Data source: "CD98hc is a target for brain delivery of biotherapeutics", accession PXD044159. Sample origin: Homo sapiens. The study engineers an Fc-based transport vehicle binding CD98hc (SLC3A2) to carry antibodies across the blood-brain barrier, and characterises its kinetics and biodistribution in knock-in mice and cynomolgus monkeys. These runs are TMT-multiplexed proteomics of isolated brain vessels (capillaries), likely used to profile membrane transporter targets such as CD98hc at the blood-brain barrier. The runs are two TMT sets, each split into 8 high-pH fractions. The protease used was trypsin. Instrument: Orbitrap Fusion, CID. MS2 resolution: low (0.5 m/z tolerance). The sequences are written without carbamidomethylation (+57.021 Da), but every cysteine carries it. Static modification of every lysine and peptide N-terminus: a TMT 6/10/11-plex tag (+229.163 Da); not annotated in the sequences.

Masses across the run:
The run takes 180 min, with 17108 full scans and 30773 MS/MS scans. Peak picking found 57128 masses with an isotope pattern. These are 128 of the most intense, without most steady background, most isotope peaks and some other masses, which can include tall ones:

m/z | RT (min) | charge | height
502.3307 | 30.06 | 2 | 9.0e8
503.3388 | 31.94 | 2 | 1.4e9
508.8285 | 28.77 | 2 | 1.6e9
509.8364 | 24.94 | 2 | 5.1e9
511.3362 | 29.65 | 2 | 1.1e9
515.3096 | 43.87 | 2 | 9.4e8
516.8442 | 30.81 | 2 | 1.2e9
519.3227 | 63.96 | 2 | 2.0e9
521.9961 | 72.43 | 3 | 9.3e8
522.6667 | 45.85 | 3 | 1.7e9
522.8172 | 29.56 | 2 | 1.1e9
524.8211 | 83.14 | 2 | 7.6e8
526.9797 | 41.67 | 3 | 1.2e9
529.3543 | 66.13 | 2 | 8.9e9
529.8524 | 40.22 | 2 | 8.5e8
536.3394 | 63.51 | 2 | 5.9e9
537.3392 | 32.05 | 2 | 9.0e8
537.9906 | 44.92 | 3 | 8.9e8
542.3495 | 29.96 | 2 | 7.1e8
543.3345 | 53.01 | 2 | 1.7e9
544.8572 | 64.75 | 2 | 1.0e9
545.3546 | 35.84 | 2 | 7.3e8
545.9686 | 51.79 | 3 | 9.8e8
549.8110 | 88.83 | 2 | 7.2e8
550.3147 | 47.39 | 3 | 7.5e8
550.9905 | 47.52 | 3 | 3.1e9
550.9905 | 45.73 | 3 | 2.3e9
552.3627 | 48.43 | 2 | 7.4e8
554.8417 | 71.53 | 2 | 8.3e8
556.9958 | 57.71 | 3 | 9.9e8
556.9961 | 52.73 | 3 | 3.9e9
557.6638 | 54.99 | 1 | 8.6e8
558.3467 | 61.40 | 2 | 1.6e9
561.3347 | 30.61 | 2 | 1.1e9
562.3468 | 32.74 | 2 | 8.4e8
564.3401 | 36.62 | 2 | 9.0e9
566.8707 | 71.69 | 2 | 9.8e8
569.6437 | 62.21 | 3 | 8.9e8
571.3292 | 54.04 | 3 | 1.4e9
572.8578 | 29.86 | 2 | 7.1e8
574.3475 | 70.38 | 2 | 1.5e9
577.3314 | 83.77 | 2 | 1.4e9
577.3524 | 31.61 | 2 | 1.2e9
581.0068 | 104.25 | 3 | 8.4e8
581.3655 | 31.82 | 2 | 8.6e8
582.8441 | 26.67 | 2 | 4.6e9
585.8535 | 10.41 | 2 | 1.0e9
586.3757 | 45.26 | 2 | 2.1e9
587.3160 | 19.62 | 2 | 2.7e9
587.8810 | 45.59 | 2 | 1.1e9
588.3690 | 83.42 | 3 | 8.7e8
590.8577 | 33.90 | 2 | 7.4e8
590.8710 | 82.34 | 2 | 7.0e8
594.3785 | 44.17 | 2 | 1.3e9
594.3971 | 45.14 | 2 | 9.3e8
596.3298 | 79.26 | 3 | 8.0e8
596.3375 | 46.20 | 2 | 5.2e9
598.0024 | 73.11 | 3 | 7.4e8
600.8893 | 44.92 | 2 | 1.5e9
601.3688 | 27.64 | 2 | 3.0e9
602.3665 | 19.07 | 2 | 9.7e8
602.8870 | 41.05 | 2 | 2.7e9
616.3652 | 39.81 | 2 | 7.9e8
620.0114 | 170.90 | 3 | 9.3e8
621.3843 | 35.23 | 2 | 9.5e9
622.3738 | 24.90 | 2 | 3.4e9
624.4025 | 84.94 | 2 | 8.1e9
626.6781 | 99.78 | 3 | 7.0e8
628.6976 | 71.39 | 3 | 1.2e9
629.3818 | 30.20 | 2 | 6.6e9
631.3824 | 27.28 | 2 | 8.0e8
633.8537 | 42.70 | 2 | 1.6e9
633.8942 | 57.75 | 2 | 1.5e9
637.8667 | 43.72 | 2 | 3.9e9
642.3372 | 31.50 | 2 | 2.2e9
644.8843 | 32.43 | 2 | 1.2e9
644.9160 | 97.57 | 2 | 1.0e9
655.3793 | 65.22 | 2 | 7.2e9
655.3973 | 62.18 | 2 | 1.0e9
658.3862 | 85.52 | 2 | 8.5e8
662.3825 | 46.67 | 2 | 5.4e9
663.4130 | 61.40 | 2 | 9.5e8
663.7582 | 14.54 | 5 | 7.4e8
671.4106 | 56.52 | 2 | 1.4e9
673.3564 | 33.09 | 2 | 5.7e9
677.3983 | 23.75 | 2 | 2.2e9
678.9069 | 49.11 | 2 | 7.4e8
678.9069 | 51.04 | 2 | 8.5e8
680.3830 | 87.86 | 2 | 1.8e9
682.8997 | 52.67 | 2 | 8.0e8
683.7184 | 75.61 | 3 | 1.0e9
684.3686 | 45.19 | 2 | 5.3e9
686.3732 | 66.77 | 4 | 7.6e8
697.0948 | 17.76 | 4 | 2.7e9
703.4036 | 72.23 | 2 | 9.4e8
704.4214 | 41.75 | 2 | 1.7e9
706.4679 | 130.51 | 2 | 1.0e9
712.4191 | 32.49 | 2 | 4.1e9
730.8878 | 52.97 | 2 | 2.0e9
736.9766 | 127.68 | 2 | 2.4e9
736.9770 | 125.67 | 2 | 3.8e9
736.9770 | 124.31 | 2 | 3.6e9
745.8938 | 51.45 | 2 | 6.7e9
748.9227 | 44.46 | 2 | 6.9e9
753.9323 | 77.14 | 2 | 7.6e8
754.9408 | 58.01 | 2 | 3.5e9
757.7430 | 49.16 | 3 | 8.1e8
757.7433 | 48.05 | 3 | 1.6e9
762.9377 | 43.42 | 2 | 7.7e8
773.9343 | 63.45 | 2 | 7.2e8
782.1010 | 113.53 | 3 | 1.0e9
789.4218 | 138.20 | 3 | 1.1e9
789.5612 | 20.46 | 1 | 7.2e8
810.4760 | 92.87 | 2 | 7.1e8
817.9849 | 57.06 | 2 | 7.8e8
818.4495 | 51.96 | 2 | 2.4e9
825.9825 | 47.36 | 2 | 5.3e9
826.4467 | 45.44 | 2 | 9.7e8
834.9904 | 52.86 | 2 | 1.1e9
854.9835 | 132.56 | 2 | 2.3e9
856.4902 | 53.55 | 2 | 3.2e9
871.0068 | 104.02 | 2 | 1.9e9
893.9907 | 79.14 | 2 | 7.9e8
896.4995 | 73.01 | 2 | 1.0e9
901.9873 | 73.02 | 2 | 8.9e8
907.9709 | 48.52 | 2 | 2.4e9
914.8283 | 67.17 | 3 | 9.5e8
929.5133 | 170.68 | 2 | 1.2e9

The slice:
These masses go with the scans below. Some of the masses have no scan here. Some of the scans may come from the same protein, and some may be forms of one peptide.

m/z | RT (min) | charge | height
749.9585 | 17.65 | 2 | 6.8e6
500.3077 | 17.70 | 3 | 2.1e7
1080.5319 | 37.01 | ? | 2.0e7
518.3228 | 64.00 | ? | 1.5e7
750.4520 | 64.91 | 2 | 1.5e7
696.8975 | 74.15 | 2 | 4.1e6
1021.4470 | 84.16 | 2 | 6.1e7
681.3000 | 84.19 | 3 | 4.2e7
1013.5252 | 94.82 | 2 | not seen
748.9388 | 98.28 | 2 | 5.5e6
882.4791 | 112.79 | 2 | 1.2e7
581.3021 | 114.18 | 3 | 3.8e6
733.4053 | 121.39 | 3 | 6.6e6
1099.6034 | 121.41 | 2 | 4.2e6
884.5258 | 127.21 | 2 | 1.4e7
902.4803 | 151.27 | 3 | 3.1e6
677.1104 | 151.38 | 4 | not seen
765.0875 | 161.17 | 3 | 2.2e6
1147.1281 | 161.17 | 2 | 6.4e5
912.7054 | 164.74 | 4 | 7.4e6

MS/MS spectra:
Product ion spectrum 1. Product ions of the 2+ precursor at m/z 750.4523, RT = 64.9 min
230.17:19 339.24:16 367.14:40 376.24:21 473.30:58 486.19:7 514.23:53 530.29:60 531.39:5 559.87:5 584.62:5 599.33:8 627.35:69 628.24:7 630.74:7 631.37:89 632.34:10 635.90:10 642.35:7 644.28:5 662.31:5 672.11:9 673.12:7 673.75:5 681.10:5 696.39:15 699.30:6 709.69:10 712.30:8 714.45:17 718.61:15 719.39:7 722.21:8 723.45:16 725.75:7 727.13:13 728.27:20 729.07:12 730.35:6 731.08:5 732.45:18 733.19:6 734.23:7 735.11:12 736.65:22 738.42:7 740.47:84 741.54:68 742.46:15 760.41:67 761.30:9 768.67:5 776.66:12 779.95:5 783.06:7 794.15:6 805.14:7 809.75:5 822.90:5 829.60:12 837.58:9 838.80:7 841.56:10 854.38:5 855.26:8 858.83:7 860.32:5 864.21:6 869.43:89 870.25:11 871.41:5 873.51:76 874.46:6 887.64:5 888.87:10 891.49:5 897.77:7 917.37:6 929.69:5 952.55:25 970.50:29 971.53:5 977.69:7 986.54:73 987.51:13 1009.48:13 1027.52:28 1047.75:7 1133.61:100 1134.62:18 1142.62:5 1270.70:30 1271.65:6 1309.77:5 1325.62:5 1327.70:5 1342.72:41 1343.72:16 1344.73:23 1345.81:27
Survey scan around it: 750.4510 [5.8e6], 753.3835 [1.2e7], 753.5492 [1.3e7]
Proposed peptide: HFLIETGPK - very high, 99%
Source protein: Tensin-2 (TNS2, Q63HR2)
Peak labels: 1133.61 = y8, 631.37 = y4, 869.43 = b5, 740.47 = b4, 873.51 = y6, 986.54 = y7, 627.35 = b3, 760.41 = y5, 530.29 = y3, 473.30 = y2, 514.23 = b2, 367.14 = b1, 970.50 = b6, 1027.52 = b7, 952.55 = b6-H2O, 376.24 = y1, 1134.62 = y8 isotope, 339.24 = a1, 1009.48 = b7-H2O, 987.51 = y7 isotope, 870.25 = b5 isotope, 632.34 = y4 isotope, 761.30 = y5 isotope, 599.33 = a3, 486.19 = a2, 628.24 = b3 isotope, 874.46 = y6 isotope, 971.53 = b6 isotope, 531.39 = y3 isotope

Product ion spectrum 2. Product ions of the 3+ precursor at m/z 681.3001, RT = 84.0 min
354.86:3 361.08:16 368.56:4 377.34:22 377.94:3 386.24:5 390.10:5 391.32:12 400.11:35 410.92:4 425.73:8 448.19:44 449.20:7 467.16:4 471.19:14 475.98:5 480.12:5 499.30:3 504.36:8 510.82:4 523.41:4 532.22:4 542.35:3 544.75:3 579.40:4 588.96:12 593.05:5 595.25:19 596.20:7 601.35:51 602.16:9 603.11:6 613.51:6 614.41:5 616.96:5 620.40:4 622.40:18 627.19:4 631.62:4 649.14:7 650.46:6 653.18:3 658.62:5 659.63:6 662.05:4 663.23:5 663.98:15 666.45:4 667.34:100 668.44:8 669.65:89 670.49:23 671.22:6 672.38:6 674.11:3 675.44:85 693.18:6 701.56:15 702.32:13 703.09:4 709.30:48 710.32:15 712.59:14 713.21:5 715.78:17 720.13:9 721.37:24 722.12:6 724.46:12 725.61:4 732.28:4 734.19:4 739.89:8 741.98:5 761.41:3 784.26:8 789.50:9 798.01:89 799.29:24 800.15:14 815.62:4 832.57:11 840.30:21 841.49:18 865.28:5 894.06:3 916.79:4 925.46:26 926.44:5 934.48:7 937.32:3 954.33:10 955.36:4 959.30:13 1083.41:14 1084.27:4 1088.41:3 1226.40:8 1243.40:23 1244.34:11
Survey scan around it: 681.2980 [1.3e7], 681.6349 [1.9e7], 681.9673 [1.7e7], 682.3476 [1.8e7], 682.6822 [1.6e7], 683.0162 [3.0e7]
Proposed peptide: CPNPTCENMNFSWR - very high, 99%
Source protein: RNA-binding protein FUS (FUS, P35637)
Peak labels: 667.34 = b9++, 798.01 = b11++, 675.44 = precursor-H2O+++, 601.35 = b3, 709.30 = y5, 448.19 = y3, 400.11 = b5++, 925.46 = b13-H2O++, 721.37 = y11++, 799.29 = b5, 1243.40 = y9, 840.30 = y6, 595.25 = y4, 622.40 = y9++, 361.08 = y2, 710.32 = y5 isotope, 1083.41 = y8, 800.15 = b5 isotope, 959.30 = b6, 724.46 = b10++, 1244.34 = y9 isotope, 954.33 = y7, 602.16 = b3 isotope, 596.20 = y4 isotope, 449.20 = y3 isotope, 390.10 = b1, 955.36 = y7 isotope, 1084.27 = y8 isotope, 1088.41 = b7, 542.35 = y8++

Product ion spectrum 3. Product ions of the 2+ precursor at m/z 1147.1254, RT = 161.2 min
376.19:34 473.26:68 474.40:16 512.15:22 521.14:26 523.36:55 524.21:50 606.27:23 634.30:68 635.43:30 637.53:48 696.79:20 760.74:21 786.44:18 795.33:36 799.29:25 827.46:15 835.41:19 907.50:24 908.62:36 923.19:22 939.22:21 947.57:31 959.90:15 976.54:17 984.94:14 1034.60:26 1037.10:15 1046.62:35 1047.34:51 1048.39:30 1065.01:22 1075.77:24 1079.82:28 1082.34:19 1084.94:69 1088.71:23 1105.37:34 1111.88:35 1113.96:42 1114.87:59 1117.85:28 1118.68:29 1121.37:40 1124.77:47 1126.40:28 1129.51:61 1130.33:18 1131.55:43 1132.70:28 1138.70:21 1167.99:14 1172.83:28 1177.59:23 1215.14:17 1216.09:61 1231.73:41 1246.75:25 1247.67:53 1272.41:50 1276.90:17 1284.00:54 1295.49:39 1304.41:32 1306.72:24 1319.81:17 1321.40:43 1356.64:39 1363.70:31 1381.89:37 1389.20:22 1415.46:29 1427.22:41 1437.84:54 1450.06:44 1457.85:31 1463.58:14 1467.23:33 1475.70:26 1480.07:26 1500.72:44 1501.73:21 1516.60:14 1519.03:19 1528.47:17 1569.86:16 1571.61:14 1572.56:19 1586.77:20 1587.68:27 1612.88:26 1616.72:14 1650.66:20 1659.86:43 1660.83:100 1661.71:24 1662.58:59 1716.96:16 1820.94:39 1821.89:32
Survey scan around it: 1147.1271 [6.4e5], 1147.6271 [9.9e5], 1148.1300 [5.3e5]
Proposed peptide: FSGLPSNDEPILSFSPK - high, 90%
Source protein: Phosphatidylinositol 4-phosphate 3-kinase C2 domain-containing subunit alpha (PIK3C2A, O00443)
Peak labels: 473.26 = y2, 634.30 = b4, 1047.34 = b8, 1659.86 = y13, 1820.94 = b15, 376.19 = y1, 1821.89 = b15 isotope, 635.43 = b4 isotope, 1048.39 = b8 isotope, 1117.85 = y8, 521.14 = b3, 1475.70 = y11, 1246.75 = y9, 907.50 = y6, 606.27 = a4, 1586.77 = b13, 1716.96 = b14-NH3, 474.40 = y2 isotope, 1569.86 = b13-NH3

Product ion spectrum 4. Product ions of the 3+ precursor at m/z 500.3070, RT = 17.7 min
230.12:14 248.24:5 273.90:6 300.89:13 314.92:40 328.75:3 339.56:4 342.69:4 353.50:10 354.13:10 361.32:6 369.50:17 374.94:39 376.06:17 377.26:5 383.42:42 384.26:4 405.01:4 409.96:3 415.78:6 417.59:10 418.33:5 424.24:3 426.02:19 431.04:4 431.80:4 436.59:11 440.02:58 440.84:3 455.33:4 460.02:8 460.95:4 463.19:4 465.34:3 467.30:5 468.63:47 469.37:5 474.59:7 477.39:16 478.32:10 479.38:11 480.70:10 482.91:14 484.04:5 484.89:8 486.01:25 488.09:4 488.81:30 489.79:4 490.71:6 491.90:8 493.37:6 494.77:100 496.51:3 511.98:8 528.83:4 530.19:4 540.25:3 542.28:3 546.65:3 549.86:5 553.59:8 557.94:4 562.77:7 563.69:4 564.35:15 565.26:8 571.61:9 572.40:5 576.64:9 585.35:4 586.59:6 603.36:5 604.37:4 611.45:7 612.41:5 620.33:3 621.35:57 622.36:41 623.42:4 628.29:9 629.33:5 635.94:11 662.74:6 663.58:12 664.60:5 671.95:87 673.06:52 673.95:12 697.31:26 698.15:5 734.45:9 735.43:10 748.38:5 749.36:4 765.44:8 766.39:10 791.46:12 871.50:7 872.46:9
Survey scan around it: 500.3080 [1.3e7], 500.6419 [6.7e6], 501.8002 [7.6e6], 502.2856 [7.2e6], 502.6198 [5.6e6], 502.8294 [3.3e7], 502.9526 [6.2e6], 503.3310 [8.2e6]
Proposed peptide: RIEHLGSTK - very high, 99%
Source protein: Tensin-2 (TNS2, Q63HR2)
Peak labels: 440.02 = b5++, 621.35 = y4, 468.63 = b6++, 383.42 = b4++, 314.92 = b3++, 477.39 = y2, 564.35 = y3, 436.59 = y6++, 734.45 = y5, 628.29 = b3, 511.98 = b7++, 765.44 = b4, 565.26 = y3 isotope, 871.50 = y6

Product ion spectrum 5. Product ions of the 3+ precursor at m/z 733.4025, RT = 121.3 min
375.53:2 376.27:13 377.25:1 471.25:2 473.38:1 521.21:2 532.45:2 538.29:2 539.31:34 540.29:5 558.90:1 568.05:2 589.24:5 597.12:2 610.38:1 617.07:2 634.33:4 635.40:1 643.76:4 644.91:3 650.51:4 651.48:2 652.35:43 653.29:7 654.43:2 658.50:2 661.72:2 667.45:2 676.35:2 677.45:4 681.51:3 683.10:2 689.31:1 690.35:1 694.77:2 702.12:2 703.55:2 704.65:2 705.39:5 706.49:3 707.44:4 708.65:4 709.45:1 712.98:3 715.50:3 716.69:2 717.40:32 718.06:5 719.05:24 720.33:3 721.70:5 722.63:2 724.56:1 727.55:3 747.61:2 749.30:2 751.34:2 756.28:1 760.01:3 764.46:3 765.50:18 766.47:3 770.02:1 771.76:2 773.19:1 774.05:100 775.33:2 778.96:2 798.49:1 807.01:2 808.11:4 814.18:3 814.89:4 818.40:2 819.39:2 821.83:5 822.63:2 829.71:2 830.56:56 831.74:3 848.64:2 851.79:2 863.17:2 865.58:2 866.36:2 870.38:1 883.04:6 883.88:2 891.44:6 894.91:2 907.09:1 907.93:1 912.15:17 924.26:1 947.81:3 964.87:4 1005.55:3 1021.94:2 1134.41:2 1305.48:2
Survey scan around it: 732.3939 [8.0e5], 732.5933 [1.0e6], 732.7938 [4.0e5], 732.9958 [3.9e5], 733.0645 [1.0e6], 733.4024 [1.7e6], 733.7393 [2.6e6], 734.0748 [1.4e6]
Proposed peptide: QLYAWNEGNQIIYK - very high, 99%
Source protein: Olfactomedin-like protein 1 (OLFML1, Q6UWY5)
Peak labels: 774.05 = b11++, 830.56 = b12++, 652.35 = y3, 539.31 = y2, 717.40 = b10++, 765.50 = y4, 912.15 = b13++ or y13-H2O++, 376.27 = y1, 891.44 = b5, 705.39 = b4, 540.29 = y2 isotope, 634.33 = b3, 766.47 = y4 isotope, 1005.55 = b6, 635.40 = b3 isotope, 377.25 = y1 isotope

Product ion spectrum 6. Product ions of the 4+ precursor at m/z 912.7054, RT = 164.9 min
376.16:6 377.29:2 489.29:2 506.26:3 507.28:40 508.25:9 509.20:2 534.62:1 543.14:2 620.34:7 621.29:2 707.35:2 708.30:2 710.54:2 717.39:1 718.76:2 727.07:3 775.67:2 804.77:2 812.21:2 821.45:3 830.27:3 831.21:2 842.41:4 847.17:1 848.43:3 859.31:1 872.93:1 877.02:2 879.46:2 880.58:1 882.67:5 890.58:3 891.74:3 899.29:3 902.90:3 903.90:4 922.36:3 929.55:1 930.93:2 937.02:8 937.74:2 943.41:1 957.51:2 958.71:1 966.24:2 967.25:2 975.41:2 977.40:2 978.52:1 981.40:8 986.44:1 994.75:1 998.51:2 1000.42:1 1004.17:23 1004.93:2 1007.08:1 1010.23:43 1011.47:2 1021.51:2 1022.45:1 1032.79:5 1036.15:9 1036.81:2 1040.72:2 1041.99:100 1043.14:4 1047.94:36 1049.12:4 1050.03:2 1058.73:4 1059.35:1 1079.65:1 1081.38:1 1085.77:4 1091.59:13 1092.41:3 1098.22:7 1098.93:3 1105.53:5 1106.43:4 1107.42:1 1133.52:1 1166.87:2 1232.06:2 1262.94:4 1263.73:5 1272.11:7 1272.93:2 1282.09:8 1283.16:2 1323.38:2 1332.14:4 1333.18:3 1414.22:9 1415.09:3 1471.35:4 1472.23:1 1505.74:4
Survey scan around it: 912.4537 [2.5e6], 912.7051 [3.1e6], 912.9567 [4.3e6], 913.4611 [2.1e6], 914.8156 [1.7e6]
Proposed peptide: none found

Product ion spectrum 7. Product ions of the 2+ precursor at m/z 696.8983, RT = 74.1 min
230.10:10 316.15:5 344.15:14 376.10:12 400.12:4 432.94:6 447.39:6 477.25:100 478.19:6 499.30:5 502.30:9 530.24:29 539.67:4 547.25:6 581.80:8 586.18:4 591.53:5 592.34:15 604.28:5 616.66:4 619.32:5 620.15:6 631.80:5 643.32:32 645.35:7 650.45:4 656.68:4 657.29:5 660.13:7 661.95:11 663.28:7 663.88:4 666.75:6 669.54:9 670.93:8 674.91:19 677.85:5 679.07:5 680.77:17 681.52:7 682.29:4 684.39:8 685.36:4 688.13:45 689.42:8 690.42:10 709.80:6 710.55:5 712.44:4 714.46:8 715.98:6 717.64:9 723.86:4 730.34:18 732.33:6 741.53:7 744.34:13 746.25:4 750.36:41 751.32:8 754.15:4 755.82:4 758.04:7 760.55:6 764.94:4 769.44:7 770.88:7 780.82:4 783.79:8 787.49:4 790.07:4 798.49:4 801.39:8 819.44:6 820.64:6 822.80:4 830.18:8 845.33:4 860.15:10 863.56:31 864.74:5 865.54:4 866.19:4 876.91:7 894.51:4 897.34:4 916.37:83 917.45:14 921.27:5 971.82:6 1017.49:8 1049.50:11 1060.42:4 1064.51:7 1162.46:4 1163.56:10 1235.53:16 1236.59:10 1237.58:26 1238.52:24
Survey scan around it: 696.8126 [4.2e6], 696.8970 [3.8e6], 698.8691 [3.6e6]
Proposed peptide: NWLSADTK - very high, 99%
Source protein: Anillin (ANLN, Q9NQW6)
Peak labels: 477.25 = y2, 916.37 = b6, 688.13 = precursor-H2O++, 750.36 = y5, 643.32 = b3, 863.56 = y6, 530.24 = b2, 730.34 = b4, 592.34 = y3, 344.15 = b1, 917.45 = b6 isotope, 376.10 = y1 or y5++, 1049.50 = y7, 502.30 = a2, 751.32 = y5 isotope, 1017.49 = b7, 801.39 = b5, 663.28 = y4, 645.35 = y4-H2O, 478.19 = y2 isotope, 732.33 = y5-H2O, 316.15 = a1, 864.74 = y6 isotope, 845.33 = y6-H2O

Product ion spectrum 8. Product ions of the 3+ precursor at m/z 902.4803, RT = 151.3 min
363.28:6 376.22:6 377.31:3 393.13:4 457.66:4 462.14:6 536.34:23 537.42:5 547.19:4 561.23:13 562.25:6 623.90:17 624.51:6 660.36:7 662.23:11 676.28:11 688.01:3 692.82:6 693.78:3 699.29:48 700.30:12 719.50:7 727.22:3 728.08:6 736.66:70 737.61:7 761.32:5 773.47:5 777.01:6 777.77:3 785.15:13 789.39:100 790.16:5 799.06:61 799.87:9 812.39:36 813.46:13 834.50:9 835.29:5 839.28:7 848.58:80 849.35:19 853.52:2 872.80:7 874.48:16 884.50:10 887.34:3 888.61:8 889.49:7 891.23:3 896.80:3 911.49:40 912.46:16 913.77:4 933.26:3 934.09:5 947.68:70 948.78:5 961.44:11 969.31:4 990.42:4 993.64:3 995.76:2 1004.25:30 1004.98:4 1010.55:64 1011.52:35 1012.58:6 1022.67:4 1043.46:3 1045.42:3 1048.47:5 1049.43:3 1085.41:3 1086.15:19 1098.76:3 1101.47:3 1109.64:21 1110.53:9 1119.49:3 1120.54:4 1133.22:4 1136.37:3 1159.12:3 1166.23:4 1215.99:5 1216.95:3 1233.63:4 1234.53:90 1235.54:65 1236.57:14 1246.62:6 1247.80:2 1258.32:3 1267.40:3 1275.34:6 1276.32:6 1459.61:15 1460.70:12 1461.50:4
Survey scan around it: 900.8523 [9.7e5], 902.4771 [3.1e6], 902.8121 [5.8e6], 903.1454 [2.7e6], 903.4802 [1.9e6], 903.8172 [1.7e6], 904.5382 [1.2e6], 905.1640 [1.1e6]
Proposed peptide: AMETWLSADPQHVVVLYCK - very high, 99%
Source protein: Tensin-2 (TNS2, Q63HR2)
Peak labels: 1234.53 = b9, 848.58 = b13++, 736.66 = y10++, 947.68 = b15++, 1235.54 = b9 isotope, 1010.55 = y6, 799.06 = b12++, 699.29 = y3, 911.49 = y5, 812.39 = y4, 1011.52 = y6 isotope, 1004.25 = b16++, 536.34 = y2, 1109.64 = y7, 623.90 = y8++, 912.46 = y5 isotope, 1459.61 = b11, 561.23 = b3, 813.46 = y4 isotope, 700.30 = y3 isotope, 1460.70 = b11 isotope, 961.44 = b6, 662.23 = b4, 1110.53 = y7 isotope, 376.22 = y1, 562.25 = b3 isotope, 1246.62 = y8, 537.42 = y2 isotope, 1048.47 = b7, 1022.67 = y15++, 688.01 = y9++, 1049.43 = b7 isotope, 1119.49 = b8, 1101.47 = b8-H2O, 1247.80 = y8 isotope

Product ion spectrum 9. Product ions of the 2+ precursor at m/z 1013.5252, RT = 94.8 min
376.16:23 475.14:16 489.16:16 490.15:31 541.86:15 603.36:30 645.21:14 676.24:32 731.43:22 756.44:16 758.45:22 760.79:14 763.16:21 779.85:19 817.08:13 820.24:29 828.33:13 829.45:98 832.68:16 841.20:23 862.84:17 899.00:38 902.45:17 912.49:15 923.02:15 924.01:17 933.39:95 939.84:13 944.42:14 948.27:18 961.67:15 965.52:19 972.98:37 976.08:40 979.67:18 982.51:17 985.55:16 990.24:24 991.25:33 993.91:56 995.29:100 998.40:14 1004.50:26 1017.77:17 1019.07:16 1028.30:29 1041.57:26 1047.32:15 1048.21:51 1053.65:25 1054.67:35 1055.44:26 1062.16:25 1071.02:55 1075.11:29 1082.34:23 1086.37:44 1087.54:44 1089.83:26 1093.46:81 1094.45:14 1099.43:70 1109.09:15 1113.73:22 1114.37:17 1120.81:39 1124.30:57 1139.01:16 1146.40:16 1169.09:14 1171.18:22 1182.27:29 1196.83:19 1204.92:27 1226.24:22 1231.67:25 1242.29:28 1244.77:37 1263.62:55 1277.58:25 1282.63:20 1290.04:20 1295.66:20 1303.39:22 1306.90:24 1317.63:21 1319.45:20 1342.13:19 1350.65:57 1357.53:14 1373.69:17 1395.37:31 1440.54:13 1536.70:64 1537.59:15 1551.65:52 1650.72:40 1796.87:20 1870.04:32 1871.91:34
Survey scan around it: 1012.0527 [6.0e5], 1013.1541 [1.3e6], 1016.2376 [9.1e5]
Proposed peptide: MEWSGICTTQQVK - very high, 99%
Source protein: General transcription factor 3C polypeptide 4 (GTF3C4, Q9UKN8)
Peak labels: 933.39 = y6 or b6, 1093.46 = y7 or b7, 1536.70 = y11, 1350.65 = y10, 1263.62 = y9, 1551.65 = b11, 1650.72 = b12, 676.24 = b3, 490.15 = b2, 603.36 = y3, 820.24 = b5, 1004.50 = precursor-H2O++, 1277.58 = b9-H2O, 376.16 = y1, 731.43 = y4, 763.16 = b4, 1295.66 = b9, 475.14 = y2, 1537.59 = y11 isotope

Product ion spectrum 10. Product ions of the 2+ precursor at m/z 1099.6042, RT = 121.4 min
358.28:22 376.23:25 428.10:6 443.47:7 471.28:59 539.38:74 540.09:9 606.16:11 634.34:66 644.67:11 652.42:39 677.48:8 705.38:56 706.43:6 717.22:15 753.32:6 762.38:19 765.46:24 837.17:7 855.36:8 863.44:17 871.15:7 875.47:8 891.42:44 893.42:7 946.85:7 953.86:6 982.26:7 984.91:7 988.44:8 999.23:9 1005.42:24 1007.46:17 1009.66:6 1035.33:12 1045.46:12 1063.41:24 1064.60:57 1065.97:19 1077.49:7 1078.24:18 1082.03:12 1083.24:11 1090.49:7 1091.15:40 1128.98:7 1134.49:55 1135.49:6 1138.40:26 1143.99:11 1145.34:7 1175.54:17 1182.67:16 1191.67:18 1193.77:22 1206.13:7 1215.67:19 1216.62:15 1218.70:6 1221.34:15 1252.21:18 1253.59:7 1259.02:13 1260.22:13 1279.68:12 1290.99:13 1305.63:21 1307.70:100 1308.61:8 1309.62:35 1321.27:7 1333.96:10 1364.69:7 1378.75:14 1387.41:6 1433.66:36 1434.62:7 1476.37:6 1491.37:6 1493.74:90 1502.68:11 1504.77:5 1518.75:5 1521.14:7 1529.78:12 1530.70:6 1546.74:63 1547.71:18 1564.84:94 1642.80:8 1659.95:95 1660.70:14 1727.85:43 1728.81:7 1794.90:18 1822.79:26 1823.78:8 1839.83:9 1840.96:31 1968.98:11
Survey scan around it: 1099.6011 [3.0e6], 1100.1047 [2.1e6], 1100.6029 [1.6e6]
Same neutral mass as scan 5, at another charge and at about the same time. Shared peaks include scan 5's b3, b4, b5, b6, y1, y2, y3 and y4.
Proposed peptide: QLYAWNEGNQIIYK - very high, 99%
Source protein: Olfactomedin-like protein 1 (OLFML1, Q6UWY5)
Peak labels: 1307.70 = y9, 1659.95 = b12, 1564.84 = y11, 1493.74 = y10, 539.38 = y2, 634.34 = b3, 1546.74 = b11, 471.28 = b2, 1064.60 = y7, 705.38 = b4, 1134.49 = b7, 891.42 = b5, 1727.85 = y12, 652.42 = y3, 1433.66 = b10, 1840.96 = y13, 376.23 = y1, 1005.42 = b6, 765.46 = y4, 1193.77 = y8, 358.28 = b1, 1305.63 = b9, 1191.67 = b8, 1547.71 = b11 isotope, 1794.90 = a13, 1175.54 = y8-H2O, 863.44 = a5, 1007.46 = y6, 1529.78 = b11-NH3, 988.44 = b6-NH3, 677.48 = a4, 1642.80 = b12-NH3, 855.36 = y12-H2O++, 1308.61 = y9 isotope, 875.47 = y5-H2O, 1728.81 = y12 isotope, 893.42 = y5, 1434.62 = b10 isotope, 1090.49 = precursor-H2O++, 706.43 = b4 isotope, 1135.49 = b7 isotope, 1530.70 = b11-NH3 isotope, 1518.75 = a11

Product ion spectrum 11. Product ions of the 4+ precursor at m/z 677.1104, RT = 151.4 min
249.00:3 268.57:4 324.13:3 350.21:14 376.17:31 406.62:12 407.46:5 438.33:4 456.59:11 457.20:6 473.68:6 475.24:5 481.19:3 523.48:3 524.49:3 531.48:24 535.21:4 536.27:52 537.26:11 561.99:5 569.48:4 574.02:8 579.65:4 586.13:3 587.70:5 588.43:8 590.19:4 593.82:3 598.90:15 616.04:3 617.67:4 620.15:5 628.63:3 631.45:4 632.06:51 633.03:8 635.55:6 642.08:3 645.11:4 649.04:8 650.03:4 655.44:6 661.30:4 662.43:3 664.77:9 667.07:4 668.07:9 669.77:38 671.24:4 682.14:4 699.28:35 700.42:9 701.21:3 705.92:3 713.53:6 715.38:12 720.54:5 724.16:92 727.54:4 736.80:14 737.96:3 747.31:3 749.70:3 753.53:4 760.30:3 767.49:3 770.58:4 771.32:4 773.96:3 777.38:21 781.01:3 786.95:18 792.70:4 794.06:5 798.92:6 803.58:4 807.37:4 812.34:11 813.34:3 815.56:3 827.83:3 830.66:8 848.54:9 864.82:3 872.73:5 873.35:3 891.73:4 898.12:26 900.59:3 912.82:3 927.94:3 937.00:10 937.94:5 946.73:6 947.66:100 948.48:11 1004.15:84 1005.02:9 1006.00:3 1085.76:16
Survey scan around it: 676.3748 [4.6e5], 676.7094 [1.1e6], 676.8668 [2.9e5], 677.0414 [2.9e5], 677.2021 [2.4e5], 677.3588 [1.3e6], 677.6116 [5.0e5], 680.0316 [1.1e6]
The same neutral mass as scan 8, at another charge and at about the same time. Recurring here: that scan's b15++, b16++, y1, y2, y3, y4 and y10++.
Proposed peptide: AMETWLSADPQHVVVLYCK - very high, 99%
Source protein: Tensin-2 (TNS2, Q63HR2)
Peak labels: 947.66 = b15++, 1004.15 = b16++, 536.27 = y2, 699.28 = y3, 376.17 = y1, 898.12 = b14++, 1085.76 = b17++, 736.80 = y10++, 350.21 = y3++, 406.62 = y4++, 812.34 = y4, 537.26 = y2 isotope, 848.54 = b13++ or b5, 700.42 = y3 isotope, 813.34 = y4 isotope

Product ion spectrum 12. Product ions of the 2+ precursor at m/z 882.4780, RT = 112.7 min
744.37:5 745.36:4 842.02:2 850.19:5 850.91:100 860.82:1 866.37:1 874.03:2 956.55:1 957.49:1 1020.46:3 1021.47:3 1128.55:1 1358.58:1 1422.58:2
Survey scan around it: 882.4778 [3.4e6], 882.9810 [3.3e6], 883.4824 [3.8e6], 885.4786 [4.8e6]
Proposed peptide: ISAGADQALATLTM[Oxidation]R - low, 60%; alternatively something else - low, 40%
Source protein: Tensin-2 (TNS2, Q63HR2), if the peptide is right
Peak labels: 744.37 = b6, 1020.46 = y9

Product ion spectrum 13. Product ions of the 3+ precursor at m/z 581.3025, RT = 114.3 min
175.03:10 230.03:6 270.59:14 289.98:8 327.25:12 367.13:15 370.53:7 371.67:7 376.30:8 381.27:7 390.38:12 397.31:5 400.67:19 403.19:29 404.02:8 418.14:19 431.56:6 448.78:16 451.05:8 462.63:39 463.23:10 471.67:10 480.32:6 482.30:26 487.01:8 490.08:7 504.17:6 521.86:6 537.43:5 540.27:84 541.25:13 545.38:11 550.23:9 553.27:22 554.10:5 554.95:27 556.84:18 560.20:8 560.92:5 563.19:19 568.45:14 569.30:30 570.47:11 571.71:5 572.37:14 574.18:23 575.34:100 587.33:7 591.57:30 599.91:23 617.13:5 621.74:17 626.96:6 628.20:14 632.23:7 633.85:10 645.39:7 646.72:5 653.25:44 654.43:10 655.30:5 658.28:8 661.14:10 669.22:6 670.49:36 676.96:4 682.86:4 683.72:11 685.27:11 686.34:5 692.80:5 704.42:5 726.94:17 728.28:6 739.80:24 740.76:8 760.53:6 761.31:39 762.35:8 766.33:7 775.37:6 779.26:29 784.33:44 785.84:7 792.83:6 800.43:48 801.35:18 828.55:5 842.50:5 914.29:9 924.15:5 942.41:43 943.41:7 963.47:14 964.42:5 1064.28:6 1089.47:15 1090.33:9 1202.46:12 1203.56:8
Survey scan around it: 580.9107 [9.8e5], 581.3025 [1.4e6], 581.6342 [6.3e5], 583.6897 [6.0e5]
Proposed peptide: GMYPTYFLHLDR - very high, 99%
Source protein: Tubby protein homolog (TUB, P50607)
Peak labels: 575.34 = precursor-H2O+++, 540.27 = y4, 800.43 = y6, 784.33 = b11++, 653.25 = y5, 942.41 = b6, 462.63 = b6-H2O++, 761.31 = b5-H2O, 670.49 = b9++, 779.26 = b5, 403.19 = y3, 482.30 = y7++, 553.27 = a3, 563.19 = b3-H2O, 418.14 = b2, 400.67 = y6++, 801.35 = y6 isotope, 726.94 = b10++, 1089.47 = b7, 572.37 = y9-H2O++, 270.59 = y4++, 963.47 = y7, 541.25 = y4 isotope, 327.25 = y5++, 1202.46 = b8, 545.38 = b7++, 175.03 = y1, 471.67 = b6++, 654.43 = y5 isotope, 1090.33 = b7 isotope, 404.02 = y3 isotope, 1203.56 = b8 isotope, 762.35 = b5-H2O isotope, 943.41 = b6 isotope, 728.28 = y11++, 775.37 = b11-H2O++, 964.42 = y7 isotope

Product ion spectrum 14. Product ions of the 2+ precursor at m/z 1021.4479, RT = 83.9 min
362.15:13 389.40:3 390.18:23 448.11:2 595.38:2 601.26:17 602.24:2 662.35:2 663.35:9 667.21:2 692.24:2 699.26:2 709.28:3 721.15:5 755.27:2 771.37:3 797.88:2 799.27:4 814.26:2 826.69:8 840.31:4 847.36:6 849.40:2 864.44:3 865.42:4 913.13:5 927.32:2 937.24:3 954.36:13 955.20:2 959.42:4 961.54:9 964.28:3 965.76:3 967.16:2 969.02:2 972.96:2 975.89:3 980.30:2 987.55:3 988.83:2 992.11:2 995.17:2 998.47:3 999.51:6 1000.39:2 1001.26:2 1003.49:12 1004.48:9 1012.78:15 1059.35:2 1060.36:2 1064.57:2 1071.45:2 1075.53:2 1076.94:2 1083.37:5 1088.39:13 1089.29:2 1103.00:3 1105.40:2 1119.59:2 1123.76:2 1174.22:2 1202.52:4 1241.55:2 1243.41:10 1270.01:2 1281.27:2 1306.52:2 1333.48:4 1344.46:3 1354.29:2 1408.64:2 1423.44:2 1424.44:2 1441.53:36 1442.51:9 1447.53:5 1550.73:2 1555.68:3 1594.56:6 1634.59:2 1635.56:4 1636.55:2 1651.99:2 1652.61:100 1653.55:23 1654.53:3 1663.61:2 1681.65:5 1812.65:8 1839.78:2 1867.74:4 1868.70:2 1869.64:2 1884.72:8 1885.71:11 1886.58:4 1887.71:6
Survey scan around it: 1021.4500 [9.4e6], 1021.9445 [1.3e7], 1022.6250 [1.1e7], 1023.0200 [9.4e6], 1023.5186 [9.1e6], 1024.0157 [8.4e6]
Same neutral mass as scan 2, at another charge and at about the same time. The peaks in common include that scan's b7, y3, y5, y6, y7, y8, y9 and y11++.
Proposed peptide: CPNPTCENMNFSWR - very high, 99%
Source protein: RNA-binding protein FUS (FUS, P35637)
Peak labels: 1652.61 = y13, 1441.53 = y11, 1653.55 = y13 isotope, 390.18 = b1, 601.26 = b3, 954.36 = y7, 1088.39 = b7, 362.15 = a1, 1243.41 = y9, 1442.51 = y11 isotope, 826.69 = y13++, 1594.56 = b11, 1681.65 = b12, 721.15 = y11++, 1447.53 = b10, 1083.37 = y8, 1202.52 = b8, 1867.74 = b13, 959.42 = b6, 840.31 = y6, 1635.56 = y13-NH3, 1333.48 = b9, 799.27 = b5, 1344.46 = y10, 709.28 = y5, 937.24 = y7-NH3, 1555.68 = y12, 771.37 = a5, 955.20 = y7 isotope, 1089.29 = b7 isotope, 1423.44 = y11-H2O, 1663.61 = b12-H2O, 1868.70 = b13 isotope, 1634.59 = y13-H2O, 448.11 = y3, 602.24 = b3 isotope, 1636.55 = y13-NH3 isotope

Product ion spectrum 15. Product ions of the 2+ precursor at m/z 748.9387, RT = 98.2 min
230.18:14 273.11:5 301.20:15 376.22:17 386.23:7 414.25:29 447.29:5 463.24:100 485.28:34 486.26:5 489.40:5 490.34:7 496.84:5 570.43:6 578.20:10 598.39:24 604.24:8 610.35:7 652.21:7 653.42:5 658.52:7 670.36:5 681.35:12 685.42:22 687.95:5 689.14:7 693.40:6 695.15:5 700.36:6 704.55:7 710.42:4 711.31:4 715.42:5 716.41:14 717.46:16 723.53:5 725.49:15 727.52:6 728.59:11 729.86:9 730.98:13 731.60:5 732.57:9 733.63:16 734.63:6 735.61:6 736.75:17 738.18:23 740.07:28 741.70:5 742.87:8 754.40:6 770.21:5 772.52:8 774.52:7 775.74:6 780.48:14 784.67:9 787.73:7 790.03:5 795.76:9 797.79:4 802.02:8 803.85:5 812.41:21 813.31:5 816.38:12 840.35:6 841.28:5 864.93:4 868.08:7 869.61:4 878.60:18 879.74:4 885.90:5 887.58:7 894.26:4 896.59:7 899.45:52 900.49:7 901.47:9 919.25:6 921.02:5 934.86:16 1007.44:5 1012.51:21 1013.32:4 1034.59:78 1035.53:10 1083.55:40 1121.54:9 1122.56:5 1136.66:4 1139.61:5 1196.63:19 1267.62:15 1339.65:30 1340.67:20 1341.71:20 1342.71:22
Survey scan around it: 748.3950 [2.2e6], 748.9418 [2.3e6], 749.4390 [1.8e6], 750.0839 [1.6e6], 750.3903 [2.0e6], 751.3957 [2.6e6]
Proposed peptide: AIALSSFDSK - very high, 99%
Source protein: Tubby protein homolog (TUB, P50607)
Peak labels: 463.24 = y2, 1034.59 = b8, 899.45 = y6, 1083.55 = y8, 485.28 = b3, 414.25 = b2, 740.07 = precursor-H2O++, 598.39 = b4, 685.42 = b5, 1012.51 = y7, 812.41 = y5, 1196.63 = y9, 376.22 = y1, 725.49 = y4, 301.20 = b1, 1035.53 = b8 isotope, 578.20 = y3, 901.47 = b7-H2O, 1121.54 = b9, 772.52 = b6, 386.23 = a2, 900.49 = y6 isotope, 754.40 = b6-H2O, 570.43 = a4, 273.11 = a1, 486.26 = b3 isotope, 1122.56 = b9 isotope, 813.31 = y5 isotope, 1013.32 = y7 isotope

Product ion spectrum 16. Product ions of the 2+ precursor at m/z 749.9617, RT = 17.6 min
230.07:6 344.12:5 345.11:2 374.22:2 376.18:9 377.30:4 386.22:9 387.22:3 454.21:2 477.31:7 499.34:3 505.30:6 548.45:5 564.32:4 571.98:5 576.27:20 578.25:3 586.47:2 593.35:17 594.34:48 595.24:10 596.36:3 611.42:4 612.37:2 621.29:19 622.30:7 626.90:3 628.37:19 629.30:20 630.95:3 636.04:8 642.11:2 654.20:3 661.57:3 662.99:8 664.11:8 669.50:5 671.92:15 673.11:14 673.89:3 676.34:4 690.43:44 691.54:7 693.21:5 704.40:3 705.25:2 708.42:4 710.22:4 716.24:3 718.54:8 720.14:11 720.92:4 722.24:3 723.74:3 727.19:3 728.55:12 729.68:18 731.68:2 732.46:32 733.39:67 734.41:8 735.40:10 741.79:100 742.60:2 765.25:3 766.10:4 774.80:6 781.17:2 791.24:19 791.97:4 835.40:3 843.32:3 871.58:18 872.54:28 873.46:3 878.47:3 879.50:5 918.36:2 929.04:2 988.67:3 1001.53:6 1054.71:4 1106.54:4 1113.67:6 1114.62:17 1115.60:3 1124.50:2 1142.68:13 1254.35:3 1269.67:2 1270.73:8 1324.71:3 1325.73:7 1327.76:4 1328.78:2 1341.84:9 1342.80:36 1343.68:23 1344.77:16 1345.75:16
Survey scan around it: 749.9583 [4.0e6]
Same neutral mass as scan 4, in a different charge state and at about the same time. The peaks in common include that scan's b3, y2, y3, y4 and y6.
Proposed peptide: RIEHLGSTK - very high, 99%
Source protein: Tensin-2 (TNS2, Q63HR2)
Peak labels: 741.79 = precursor-NH3++, 621.29 = y4, 628.37 = b3, 871.58 = y6, 386.22 = b1, 376.18 = y1, 622.30 = y4 isotope, 477.31 = y2, 1113.67 = y8, 611.42 = b3-NH3, 1106.54 = b8-NH3, 564.32 = y3, 878.47 = b5, 499.34 = b2, 387.22 = b1 isotope

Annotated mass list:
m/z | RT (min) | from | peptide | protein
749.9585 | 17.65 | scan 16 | RIEHLGSTK | TNS2
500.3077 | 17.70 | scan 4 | RIEHLGSTK | TNS2
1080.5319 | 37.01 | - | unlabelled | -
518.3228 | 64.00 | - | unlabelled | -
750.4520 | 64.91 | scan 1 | HFLIETGPK | TNS2
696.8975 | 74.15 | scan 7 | NWLSADTK | ANLN
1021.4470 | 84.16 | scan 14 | CPNPTCENMNFSWR | FUS
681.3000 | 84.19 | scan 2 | CPNPTCENMNFSWR | FUS
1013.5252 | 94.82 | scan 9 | MEWSGICTTQQVK | GTF3C4
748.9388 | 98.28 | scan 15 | AIALSSFDSK | TUB
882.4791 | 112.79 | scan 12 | ISAGADQALATLTM[Oxidation]R (uncertain) | TNS2, if the peptide is right
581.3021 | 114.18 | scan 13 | GMYPTYFLHLDR | TUB
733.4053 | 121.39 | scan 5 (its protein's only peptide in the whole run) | QLYAWNEGNQIIYK | OLFML1 (rests on one peptide)
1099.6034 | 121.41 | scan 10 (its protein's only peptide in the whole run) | QLYAWNEGNQIIYK | OLFML1 (rests on one peptide)
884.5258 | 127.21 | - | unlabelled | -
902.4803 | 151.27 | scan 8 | AMETWLSADPQHVVVLYCK | TNS2
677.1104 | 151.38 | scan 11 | AMETWLSADPQHVVVLYCK | TNS2
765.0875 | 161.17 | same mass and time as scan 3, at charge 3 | FSGLPSNDEPILSFSPK | PIK3C2A
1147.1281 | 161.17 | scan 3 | FSGLPSNDEPILSFSPK | PIK3C2A
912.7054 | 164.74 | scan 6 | unlabelled | -

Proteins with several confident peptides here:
- Scans 1, 4, 8, 11 and 16: 3 peptides of Tensin-2 (TNS2, Q63HR2). These scans cover residues 96-104, 214-232 and 1201-1209 of its 1409 residues. Scan 12 may belong here too.
- Scans 13 and 15: 2 peptides of Tubby protein homolog (TUB, P50607). These scans cover residues 279-290 and 493-502 of its 506 residues.